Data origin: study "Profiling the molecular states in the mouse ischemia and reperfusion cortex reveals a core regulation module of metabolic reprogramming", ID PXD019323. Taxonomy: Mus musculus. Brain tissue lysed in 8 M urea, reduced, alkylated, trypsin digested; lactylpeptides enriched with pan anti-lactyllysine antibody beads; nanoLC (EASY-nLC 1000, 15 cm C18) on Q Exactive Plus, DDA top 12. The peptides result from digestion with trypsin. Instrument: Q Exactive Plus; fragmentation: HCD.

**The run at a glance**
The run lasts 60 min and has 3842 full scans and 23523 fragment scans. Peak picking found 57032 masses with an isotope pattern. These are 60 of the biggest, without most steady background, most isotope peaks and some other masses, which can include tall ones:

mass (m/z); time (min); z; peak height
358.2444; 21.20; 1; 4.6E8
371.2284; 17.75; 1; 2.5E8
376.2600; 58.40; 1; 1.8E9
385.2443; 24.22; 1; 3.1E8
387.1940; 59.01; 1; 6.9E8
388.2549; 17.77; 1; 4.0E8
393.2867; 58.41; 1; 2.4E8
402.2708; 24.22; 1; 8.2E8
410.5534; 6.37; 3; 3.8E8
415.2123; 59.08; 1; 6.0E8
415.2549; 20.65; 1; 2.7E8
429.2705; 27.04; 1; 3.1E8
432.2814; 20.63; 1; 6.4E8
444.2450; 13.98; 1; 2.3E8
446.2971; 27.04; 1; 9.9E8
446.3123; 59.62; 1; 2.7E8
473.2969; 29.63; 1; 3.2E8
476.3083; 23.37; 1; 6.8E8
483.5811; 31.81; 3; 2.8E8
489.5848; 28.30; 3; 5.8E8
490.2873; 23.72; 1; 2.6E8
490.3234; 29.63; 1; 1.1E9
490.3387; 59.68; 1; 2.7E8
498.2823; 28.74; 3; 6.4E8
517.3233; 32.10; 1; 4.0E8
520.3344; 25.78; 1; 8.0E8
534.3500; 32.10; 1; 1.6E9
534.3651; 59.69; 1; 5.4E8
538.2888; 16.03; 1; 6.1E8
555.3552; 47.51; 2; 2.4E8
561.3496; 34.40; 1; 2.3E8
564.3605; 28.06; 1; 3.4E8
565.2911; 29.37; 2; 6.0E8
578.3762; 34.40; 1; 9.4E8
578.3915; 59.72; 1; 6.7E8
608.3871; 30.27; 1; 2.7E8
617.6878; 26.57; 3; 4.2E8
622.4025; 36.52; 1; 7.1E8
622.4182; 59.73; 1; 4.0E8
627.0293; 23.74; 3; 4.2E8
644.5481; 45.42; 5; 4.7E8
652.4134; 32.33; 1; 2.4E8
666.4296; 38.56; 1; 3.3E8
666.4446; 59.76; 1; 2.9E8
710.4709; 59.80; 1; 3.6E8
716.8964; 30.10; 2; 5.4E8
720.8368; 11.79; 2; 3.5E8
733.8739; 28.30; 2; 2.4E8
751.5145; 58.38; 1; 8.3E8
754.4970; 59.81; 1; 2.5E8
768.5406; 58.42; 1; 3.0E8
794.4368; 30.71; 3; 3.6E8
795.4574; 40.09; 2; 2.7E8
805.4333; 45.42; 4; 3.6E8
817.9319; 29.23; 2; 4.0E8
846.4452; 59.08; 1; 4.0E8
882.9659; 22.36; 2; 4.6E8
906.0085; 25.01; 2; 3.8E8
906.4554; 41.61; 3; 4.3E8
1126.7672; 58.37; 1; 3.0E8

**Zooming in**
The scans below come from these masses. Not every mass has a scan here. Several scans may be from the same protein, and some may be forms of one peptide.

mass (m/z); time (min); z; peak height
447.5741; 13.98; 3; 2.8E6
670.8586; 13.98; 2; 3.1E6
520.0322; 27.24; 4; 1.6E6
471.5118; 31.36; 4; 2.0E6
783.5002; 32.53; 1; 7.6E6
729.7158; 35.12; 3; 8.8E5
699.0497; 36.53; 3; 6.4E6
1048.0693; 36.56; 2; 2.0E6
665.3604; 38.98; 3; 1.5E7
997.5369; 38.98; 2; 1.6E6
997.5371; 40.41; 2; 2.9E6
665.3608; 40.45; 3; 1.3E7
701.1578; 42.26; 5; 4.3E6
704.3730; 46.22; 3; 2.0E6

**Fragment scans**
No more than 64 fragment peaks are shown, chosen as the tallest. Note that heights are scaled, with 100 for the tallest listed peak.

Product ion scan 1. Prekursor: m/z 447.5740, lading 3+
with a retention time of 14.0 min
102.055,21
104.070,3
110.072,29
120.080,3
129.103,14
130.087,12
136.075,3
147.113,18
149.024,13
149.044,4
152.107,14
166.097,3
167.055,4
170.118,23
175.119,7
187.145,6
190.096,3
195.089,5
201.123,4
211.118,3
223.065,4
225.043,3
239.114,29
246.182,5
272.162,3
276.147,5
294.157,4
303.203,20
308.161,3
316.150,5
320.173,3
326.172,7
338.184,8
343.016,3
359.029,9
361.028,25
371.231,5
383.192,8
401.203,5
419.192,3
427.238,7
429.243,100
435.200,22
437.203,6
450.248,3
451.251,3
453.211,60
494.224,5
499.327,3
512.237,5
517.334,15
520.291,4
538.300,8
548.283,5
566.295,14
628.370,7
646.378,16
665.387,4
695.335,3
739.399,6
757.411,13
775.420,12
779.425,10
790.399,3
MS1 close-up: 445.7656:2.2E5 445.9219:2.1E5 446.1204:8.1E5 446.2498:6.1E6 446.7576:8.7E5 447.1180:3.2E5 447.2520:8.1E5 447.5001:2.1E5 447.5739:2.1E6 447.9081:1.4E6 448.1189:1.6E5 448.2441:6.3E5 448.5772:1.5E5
Proposed sequence: HTVDIEEK(+86.04)GVK (90%)
Peak labels: 102.055 immonium E, 110.072 immonium H, 129.103 y1-H2O, 130.087 y1-NH3, 147.113 y1, 152.107 y3 2+, 201.123 internal-TV, 211.118 a2, 239.114 b2, 246.182 y2, 272.162 internal-K(+86.04)G, 303.203 y3, 316.150 internal-TVD, 320.173 b3-H2O, 338.184 b3, 371.231 internal-K(+86.04)GV, 383.192 internal-EK(+86.04)G-H2O, 401.203 internal-EK(+86.04)G, 435.200 b4-H2O, 453.211 b4, 499.327 y4-H2O, 517.334 y4, 538.300 a5, 548.283 b5-H2O, 566.295 b5, 628.370 y5-H2O, 646.378 y5, 695.335 b6, 757.411 y6-H2O, 775.420 y6

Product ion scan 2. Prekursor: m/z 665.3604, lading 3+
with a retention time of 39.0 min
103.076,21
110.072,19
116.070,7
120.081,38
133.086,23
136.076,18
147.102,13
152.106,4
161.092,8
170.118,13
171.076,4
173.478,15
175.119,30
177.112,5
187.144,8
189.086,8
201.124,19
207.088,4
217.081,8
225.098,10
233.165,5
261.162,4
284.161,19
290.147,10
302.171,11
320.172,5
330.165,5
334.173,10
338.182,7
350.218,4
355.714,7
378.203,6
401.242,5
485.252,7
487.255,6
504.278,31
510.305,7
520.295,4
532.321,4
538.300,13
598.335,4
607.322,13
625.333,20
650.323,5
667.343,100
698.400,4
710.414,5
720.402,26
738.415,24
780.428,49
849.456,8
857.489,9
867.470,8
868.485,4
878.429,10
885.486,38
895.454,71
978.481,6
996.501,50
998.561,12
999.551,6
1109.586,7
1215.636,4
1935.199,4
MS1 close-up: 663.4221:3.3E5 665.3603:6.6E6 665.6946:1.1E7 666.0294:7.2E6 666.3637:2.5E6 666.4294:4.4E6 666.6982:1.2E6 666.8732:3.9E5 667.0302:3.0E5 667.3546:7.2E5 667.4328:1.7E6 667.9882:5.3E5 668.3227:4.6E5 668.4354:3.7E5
Proposed sequence: STLVHSLFLTDLYK(+86.04)DR (90%)
Peak labels: 110.072 immonium H, 120.081 immonium F, 136.076 immonium Y, 161.092 a2, 171.076 b2-H2O, 175.119 y1, 189.086 b2, 201.124 internal-SL, 207.088 internal-HS-H2O, 217.081 internal-TD, 225.098 internal-HS, 233.165 internal-LF-CO, 261.162 internal-LF, 284.161 b3-H2O, 290.147 y2, 302.171 b3, 320.172 internal-HSL-H2O, 330.165 internal-K(+86.04)D, 334.173 y4 2+, 338.182 internal-HSL, 350.218 internal-LVH, 378.203 internal-YK(+86.04), 401.242 b4, 485.252 internal-HSLF, 487.255 y3-NH3, 504.278 y3, 510.305 a5, 520.295 b5-H2O, 538.300 b5, 607.322 b6-H2O, 625.333 b6, 650.323 y4-NH3, 667.343 y4, 720.402 b7-H2O, 738.415 b7, 780.428 y5, 857.489 a8, 867.470 b8-H2O, 878.429 y6-NH3, 885.486 b8, 895.454 y6, 978.481 y7-H2O, 996.501 y7, 998.561 b9, 1109.586 y8

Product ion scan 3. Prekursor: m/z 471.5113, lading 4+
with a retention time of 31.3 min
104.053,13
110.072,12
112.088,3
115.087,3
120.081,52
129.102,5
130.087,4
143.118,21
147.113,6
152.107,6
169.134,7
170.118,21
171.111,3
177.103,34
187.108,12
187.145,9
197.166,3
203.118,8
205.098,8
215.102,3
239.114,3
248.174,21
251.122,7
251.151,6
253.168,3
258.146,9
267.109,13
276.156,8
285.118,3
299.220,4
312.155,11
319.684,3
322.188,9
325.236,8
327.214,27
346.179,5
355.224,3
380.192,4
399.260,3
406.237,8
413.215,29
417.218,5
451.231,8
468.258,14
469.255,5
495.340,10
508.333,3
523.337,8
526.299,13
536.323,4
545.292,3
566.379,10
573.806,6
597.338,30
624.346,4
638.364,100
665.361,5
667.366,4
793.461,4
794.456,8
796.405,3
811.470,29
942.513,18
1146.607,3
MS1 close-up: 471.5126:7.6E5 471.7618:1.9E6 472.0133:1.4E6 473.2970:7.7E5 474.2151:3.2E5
Proposed sequence: GLRPVDVGFMK(+86.04)ALHEK (90%)
Peak labels: 104.053 immonium M, 110.072 immonium H, 112.088 immonium R-NH3, 120.081 immonium F, 129.102 y1-H2O, 130.087 y1-NH3, 143.118 a2, 147.113 y1, 171.111 b2, 177.103 internal-GF-CO, 187.108 internal-VD-CO, 205.098 internal-GF, 215.102 internal-VD, 239.114 internal-HE-CO, 251.151 internal-LH, 253.168 b5-H2O 2+, 258.146 y2-H2O, 267.109 internal-HE, 276.156 y2, 299.220 a3, 312.155 internal-PVD, 319.684 b6 2+, 322.188 internal-ALH, 327.214 b3, 346.179 internal-MK(+86.04), 380.192 internal-LHE, 399.260 internal-K(+86.04)AL, 406.237 y6 2+, 413.215 y3, 417.218 internal-MK(+86.04)A, 451.231 internal-ALHE, 468.258 internal-RPVD, 495.340 a5, 523.337 b5, 526.299 y4, 536.323 internal-K(+86.04)ALH, 545.292 y8 2+, 573.806 y9 2+, 597.338 y5, 638.364 b6, 793.461 y6-H2O, 794.456 b8, 811.470 y6, 942.513 y7, 1146.607 y9

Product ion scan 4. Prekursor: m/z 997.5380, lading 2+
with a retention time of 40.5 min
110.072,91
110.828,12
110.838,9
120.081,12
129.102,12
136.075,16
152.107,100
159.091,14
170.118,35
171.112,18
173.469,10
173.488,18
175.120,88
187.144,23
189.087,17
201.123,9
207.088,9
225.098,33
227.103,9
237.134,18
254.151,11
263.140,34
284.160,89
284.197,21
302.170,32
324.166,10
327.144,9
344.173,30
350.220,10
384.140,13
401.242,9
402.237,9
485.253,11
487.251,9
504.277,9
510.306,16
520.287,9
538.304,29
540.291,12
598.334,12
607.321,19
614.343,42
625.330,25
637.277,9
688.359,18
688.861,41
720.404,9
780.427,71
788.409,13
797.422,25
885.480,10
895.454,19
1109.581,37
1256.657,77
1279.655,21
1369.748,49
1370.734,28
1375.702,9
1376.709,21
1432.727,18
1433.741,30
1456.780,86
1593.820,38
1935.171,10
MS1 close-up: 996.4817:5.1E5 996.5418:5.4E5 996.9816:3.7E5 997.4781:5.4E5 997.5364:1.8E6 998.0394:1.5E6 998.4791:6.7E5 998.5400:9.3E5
The same neutral mass as scan 2, in a different charge state, but 2 min later. Shared peaks include scan 2's b5, b6, b8, y1, y3, y5, y6 and y8.
Proposed sequence: STLVHSLFLTDLYK(+86.04)DR (90%)
Peak labels: 110.072 immonium H, 120.081 immonium F, 136.075 immonium Y, 175.120 y1, 189.087 b2, 201.123 internal-SL, 207.088 internal-HS-H2O, 225.098 internal-HS, 237.134 internal-VH, 284.160 b3-H2O, 302.170 b3, 324.166 internal-VHS, 350.220 internal-LVH, 401.242 b4, 485.253 internal-HSLF, 487.251 y3-NH3, 504.277 y3, 510.306 a5, 520.287 b5-H2O, 538.304 b5, 607.321 b6-H2O, 625.330 b6, 720.404 b7-H2O, 780.427 y5, 788.409 y12-H2O 2+, 797.422 y12 2+, 885.480 b8, 895.454 y6, 1109.581 y8, 1256.657 y9, 1369.748 y10, 1456.780 y11, 1593.820 y12

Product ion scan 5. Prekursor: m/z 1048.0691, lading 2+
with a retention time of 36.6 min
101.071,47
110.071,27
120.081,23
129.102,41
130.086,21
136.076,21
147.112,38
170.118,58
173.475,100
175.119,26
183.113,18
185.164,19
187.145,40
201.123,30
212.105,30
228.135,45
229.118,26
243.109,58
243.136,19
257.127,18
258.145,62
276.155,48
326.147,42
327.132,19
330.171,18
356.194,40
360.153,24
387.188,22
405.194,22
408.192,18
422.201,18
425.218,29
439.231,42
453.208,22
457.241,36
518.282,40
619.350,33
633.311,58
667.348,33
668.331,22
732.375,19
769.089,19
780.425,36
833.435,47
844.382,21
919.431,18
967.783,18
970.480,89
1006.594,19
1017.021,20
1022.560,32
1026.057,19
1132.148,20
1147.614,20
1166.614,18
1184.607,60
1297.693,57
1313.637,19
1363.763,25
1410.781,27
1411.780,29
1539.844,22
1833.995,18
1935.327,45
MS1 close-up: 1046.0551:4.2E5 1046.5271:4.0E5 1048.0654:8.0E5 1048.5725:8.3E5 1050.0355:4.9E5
Proposed sequence: INQTVEILK(+86.04)HTVDIEEK (90%)
Peak labels: 101.071 immonium Q, 110.071 immonium H, 129.102 y1-H2O, 130.086 y1-NH3, 147.112 y1, 183.113 internal-TV-H2O, 201.123 internal-TV, 228.135 b2, 229.118 internal-VE, 243.109 internal-NQ, 258.145 y2-H2O, 276.155 y2, 356.194 b3, 387.188 y3-H2O, 405.194 y3, 439.231 b4-H2O, 453.208 internal-HTVD, 457.241 b4, 518.282 y4, 633.311 y5, 667.348 b6-H2O, 668.331 b6-NH3, 732.375 y6, 780.425 b7-H2O, 833.435 y7, 970.480 y8, 1166.614 y9-H2O, 1184.607 y9, 1297.693 y10, 1363.763 b11, 1410.781 y11, 1411.780 y11 isotope, 1539.844 y12

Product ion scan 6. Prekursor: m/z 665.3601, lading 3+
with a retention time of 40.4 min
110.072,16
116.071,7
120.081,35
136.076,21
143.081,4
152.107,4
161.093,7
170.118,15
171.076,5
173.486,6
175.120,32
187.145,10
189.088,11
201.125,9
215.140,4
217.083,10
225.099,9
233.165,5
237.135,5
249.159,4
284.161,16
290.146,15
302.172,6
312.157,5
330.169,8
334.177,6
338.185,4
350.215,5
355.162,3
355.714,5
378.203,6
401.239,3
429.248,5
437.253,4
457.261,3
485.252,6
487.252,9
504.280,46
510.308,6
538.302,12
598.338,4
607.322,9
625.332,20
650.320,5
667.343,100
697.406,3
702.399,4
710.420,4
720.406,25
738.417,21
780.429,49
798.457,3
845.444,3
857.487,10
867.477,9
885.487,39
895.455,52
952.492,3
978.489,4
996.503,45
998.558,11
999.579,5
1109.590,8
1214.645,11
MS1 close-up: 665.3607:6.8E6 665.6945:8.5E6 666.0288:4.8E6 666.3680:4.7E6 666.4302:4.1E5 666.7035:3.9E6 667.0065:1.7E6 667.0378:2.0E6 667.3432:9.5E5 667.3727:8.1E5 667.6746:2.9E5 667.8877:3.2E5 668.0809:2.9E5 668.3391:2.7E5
Same precursor as scan 2. Recurring here: that scan's y2, y3, y4, y4 2+, y5, y6, y7 and y8.
Proposed sequence: STLVHSLFLTDLYK(+86.04)DR (90%)
Peak labels: 110.072 immonium H, 120.081 immonium F, 136.076 immonium Y, 161.093 a2, 171.076 b2-H2O, 175.120 y1, 187.145 internal-TL-CO, 189.088 b2, 201.125 internal-SL, 215.140 internal-TL, 217.083 internal-TD, 225.099 internal-HS, 237.135 internal-VH, 284.161 b3-H2O, 290.146 y2, 302.172 b3, 330.169 internal-K(+86.04)D, 334.177 y4 2+, 338.185 internal-HSL, 378.203 internal-YK(+86.04), 401.239 b4, 437.253 internal-LVHS, 485.252 internal-HSLF, 487.252 y3-NH3, 504.280 y3, 510.308 a5, 538.302 b5, 607.322 b6-H2O, 625.332 b6, 650.320 y4-NH3, 667.343 y4, 710.420 a7, 720.406 b7-H2O, 738.417 b7, 780.429 y5, 857.487 a8, 867.477 b8-H2O, 885.487 b8, 895.455 y6, 978.489 y7-H2O, 996.503 y7, 1109.590 y8, 1214.645 b11

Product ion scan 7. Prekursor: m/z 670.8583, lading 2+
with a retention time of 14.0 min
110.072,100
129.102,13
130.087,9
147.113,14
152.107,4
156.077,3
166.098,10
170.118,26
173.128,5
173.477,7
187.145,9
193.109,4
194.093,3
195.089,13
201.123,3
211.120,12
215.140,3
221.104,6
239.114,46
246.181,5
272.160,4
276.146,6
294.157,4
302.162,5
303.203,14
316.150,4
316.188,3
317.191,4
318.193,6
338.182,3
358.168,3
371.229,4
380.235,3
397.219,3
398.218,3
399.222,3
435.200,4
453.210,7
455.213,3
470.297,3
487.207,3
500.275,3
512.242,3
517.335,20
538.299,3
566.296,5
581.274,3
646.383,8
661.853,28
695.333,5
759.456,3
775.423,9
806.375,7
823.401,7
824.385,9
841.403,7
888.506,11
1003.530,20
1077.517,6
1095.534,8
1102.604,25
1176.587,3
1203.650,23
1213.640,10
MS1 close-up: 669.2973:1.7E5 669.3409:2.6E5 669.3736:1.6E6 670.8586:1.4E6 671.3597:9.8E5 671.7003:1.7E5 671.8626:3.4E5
The same neutral mass as scan 1, at another charge and at about the same time. The peaks in common include that scan's b5, b6, y1, y2, y3, y4, y5 and y6.
Proposed sequence: HTVDIEEK(+86.04)GVK (90%)
Peak labels: 110.072 immonium H, 129.102 y1-H2O, 130.087 y1-NH3, 147.113 y1, 173.128 internal-TV-CO, 201.123 internal-TV, 211.120 a2, 221.104 b2-H2O, 239.114 b2, 246.181 y2, 272.160 internal-K(+86.04)G, 303.203 y3, 316.150 internal-TVD, 338.182 b3, 371.229 internal-K(+86.04)GV, 435.200 b4-H2O, 453.210 b4, 487.207 internal-DIEE, 500.275 internal-EK(+86.04)GV, 517.335 y4, 538.299 a5, 566.296 b5, 646.383 y5, 661.853 precursor-H2O 2+, 695.333 b6, 775.423 y6, 806.375 b7-H2O, 824.385 b7, 888.506 y7, 1003.530 y8, 1077.517 b9-H2O, 1095.534 b9, 1102.604 y9, 1176.587 b10-H2O, 1203.650 y10

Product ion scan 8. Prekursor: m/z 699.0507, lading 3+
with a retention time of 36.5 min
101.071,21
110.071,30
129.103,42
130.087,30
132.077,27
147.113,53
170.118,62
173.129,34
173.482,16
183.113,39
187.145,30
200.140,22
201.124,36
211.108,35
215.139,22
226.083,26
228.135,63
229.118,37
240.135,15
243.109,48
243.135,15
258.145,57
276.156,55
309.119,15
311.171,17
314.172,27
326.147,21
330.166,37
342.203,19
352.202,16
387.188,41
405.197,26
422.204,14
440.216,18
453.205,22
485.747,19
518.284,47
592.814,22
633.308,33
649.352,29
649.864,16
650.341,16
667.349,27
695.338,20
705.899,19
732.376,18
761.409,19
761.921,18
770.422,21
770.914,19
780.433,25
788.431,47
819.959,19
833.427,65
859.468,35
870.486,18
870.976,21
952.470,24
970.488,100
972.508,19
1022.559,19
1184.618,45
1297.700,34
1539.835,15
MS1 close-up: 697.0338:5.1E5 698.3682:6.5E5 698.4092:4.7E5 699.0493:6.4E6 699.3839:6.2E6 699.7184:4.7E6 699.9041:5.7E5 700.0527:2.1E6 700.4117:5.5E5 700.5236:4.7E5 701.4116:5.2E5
The same neutral mass as scan 5, at another charge and at about the same time. Recurring here: that scan's y4, y5, y6, y7, y8, y9, y10 and y12.
Proposed sequence: INQTVEILK(+86.04)HTVDIEEK (90%)
Peak labels: 101.071 immonium Q, 110.071 immonium H, 129.103 y1-H2O, 130.087 y1-NH3, 147.113 y1, 173.129 internal-TV-CO, 183.113 internal-TV-H2O, 200.140 a2, 201.124 internal-TV, 211.108 b2-NH3, 215.139 internal-EI-CO, 228.135 b2, 229.118 internal-VE, 243.109 internal-NQ, 243.135 internal-EI, 258.145 y2-H2O, 276.156 y2, 330.166 internal-TVE, 342.203 internal-VEI, 387.188 y3-H2O, 405.197 y3, 440.216 b4-NH3, 485.747 y8 2+, 518.284 y4, 592.814 y9 2+, 633.308 y5, 649.352 y10 2+, 667.349 b6-H2O, 705.899 y11 2+, 732.376 y6, 761.409 y12-H2O 2+, 770.422 y12 2+, 780.433 b7-H2O, 819.959 y13 2+, 833.427 y7, 870.486 y14 2+, 952.470 y8-H2O, 970.488 y8, 1184.618 y9, 1297.700 y10, 1539.835 y12

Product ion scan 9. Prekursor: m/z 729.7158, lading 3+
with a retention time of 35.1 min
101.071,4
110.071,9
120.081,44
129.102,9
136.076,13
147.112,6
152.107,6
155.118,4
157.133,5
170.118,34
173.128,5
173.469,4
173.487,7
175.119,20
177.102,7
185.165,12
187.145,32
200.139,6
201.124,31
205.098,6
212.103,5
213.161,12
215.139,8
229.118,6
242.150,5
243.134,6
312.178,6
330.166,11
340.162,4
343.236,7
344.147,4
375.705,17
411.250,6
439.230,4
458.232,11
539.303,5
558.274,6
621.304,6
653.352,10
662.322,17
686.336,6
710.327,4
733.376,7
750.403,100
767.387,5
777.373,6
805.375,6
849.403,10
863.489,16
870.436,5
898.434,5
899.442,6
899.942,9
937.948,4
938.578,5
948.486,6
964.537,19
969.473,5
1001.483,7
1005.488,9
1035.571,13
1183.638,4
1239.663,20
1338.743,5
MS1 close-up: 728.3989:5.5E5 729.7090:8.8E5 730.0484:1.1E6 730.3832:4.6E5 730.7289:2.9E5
Proposed sequence: DIDK(+86.04)QYVGFATLPNQVHR (85%)
Peak labels: 101.071 immonium Q, 110.071 immonium H, 120.081 immonium F, 136.076 immonium Y, 175.119 y1, 177.102 internal-GF-CO, 187.145 internal-TL-CO, 201.124 a2, 205.098 internal-GF, 212.103 internal-PN, 215.139 internal-TL, 229.118 b2, 312.178 y2, 330.166 internal-DK(+86.04), 340.162 internal-PNQ, 344.147 b3, 375.705 y6 2+, 411.250 y3, 439.230 internal-PNQV, 539.303 y4, 558.274 b4, 653.352 y5, 686.336 b5, 733.376 y6-NH3, 750.403 y6, 849.403 b6, 863.489 y7, 964.537 y8, 1005.488 b8, 1035.571 y9, 1239.663 y11, 1338.743 y12

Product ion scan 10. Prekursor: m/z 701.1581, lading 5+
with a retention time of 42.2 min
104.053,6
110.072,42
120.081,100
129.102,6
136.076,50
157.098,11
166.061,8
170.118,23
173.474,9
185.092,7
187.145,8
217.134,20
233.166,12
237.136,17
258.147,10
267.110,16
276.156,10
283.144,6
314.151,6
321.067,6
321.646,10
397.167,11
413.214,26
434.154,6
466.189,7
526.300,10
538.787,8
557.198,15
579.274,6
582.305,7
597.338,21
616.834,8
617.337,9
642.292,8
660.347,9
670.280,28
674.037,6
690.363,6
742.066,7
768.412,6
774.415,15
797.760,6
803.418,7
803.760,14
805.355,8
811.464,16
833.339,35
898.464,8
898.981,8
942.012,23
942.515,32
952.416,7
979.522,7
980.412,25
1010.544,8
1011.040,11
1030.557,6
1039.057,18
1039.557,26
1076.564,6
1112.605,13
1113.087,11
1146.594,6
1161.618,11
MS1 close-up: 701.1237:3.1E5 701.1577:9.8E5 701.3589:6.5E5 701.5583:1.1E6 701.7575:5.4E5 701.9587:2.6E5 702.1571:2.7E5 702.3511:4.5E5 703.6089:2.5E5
Proposed sequence: VHC(+57.02)C(+57.02)LYFISPFGHGLRPVDVGFMK(+86.04)ALHEK with an M+1 precursor (90%)
Peak labels: 104.053 immonium M, 110.072 immonium H, 120.081 immonium F, 129.102 y1-H2O, 136.076 immonium Y, 157.098 internal-VG, 185.092 internal-SP, 237.136 b2, 258.147 y2-H2O, 267.110 internal-HE, 276.156 y2, 321.067 internal-C(+57.02)C(+57.02), 397.167 b3, 413.214 y3, 434.154 internal-C(+57.02)C(+57.02)L, 526.300 y4, 557.198 b4, 597.338 y5, 642.292 a5, 670.280 b5, 674.037 y17 3+, 742.066 y19 3+, 774.415 y20 3+, 803.418 y21 3+, 805.355 a6, 811.464 y6, 833.339 b6, 942.012 y16 2+, 942.515 y7, 952.416 a7, 980.412 b7, 1010.544 y17 2+, 1011.040 y17 2+ isotope, 1030.557 y18-NH3 2+, 1039.057 y18 2+, 1039.557 y18 2+ isotope, 1112.605 y19 2+, 1146.594 y9

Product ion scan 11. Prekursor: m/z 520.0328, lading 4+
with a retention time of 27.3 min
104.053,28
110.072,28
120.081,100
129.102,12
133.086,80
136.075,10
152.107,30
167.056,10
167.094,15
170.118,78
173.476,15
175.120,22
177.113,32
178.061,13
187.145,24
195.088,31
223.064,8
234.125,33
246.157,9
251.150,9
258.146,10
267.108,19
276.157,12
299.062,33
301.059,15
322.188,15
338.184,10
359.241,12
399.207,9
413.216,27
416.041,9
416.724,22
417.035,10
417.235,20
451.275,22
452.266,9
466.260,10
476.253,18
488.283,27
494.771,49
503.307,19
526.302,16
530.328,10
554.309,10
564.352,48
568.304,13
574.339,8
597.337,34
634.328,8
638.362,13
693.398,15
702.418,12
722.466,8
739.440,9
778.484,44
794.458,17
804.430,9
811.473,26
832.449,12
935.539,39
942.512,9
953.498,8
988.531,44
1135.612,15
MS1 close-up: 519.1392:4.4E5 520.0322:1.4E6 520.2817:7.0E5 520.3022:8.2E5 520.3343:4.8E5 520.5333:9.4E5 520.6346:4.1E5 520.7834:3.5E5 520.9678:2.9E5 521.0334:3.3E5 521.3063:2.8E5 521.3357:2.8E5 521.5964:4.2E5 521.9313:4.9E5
Compared with scan 3, the neutral mass is about 194.09 Da heavier. Recurring here: scan 3's y2, y3, y4, y5, y6 and y7. Shifted by that mass, divided by the ion's charge: that scan's b6 to 832.449 (b8 here), b6 2+ to 416.724 (b8 2+ here), b8 to 988.531 (b10 here).
Proposed sequence: GHGLRPVDVGFMK(+86.04)ALHEK (90%)
Peak labels: 104.053 immonium M, 110.072 immonium H, 120.081 immonium F, 129.102 y1-H2O, 167.094 a2, 195.088 b2, 258.146 y2-H2O, 276.157 y2, 322.188 internal-ALH, 413.216 y3, 416.724 b8 2+, 466.260 b9 2+, 494.771 b10 2+, 526.302 y4, 568.304 b11 2+, 597.337 y5, 811.473 y6, 832.449 b8, 942.512 y7, 988.531 b10, 1135.612 b11

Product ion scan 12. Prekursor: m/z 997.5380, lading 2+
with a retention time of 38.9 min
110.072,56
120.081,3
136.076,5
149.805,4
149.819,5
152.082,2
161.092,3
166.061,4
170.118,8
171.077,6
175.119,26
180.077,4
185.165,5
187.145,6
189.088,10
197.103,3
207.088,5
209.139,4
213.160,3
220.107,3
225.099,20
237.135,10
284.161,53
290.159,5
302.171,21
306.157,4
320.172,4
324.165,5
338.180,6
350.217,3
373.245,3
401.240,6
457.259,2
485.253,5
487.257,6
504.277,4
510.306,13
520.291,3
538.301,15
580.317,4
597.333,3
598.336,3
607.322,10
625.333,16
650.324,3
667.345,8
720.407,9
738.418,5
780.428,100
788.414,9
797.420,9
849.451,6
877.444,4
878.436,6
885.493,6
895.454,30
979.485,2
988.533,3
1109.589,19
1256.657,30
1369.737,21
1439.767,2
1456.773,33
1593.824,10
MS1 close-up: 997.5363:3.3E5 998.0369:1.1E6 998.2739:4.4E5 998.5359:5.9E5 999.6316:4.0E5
The same precursor as scan 4, but 2 min earlier. Recurring here: scan 4's y5, y6, y8, y9, y10, y11, y12 and y12 2+.
Proposed sequence: STLVHSLFLTDLYK(+86.04)DR (90%)
Peak labels: 110.072 immonium H, 120.081 immonium F, 136.076 immonium Y, 161.092 a2, 171.077 b2-H2O, 175.119 y1, 185.165 internal-LV-CO, 189.088 b2, 197.103 internal-HS-CO, 207.088 internal-HS-H2O, 209.139 internal-VH-CO, 213.160 internal-LV, 225.099 internal-HS, 237.135 internal-VH, 284.161 b3-H2O, 302.171 b3, 306.157 internal-VHS-H2O, 324.165 internal-VHS, 350.217 internal-LVH, 373.245 a4, 401.240 b4, 485.253 internal-HSLF, 487.257 y3-NH3, 504.277 y3, 510.306 a5, 520.291 b5-H2O, 538.301 b5, 607.322 b6-H2O, 625.333 b6, 667.345 y4, 720.407 b7-H2O, 738.418 b7, 780.428 y5, 788.414 y12-H2O 2+, 797.420 y12 2+, 877.444 y6-H2O, 878.436 y6-NH3, 885.493 b8, 895.454 y6, 979.485 y7-NH3, 988.533 precursor-H2O 2+, 1109.589 y8, 1256.657 y9, 1369.737 y10, 1456.773 y11, 1593.824 y12

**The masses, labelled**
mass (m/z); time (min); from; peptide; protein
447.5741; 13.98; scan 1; HTVDIEEK(+86.04)GVK; Septin5
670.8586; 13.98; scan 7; HTVDIEEK(+86.04)GVK; Septin5
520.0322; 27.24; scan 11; GHGLRPVDVGFMK(+86.04)ALHEK; Septin5
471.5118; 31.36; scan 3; GLRPVDVGFMK(+86.04)ALHEK; Septin5
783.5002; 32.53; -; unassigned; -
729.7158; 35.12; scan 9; DIDK(+86.04)QYVGFATLPNQVHR; Septin5
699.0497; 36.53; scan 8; INQTVEILK(+86.04)HTVDIEEK; Septin5
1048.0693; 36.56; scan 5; INQTVEILK(+86.04)HTVDIEEK; Septin5
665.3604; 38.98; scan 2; STLVHSLFLTDLYK(+86.04)DR; Septin5
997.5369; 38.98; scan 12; STLVHSLFLTDLYK(+86.04)DR; Septin5
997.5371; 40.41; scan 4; STLVHSLFLTDLYK(+86.04)DR; Septin5
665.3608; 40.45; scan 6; STLVHSLFLTDLYK(+86.04)DR; Septin5
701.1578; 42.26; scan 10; VHC(+57.02)C(+57.02)LYFISPFGHGLRPVDVGFMK(+86.04)ALHEK with an M+1 precursor; Septin5
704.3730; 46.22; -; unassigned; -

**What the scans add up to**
- Scans 1, 2, 3, 4, 5, 6, 7, 8, 9, 10, 11 and 12: 7 peptides of Septin-5 (Septin5, Q9Z2Q6). These scans cover residues 19-36, 58-73, 82-101 and 153-181 of its 369 residues.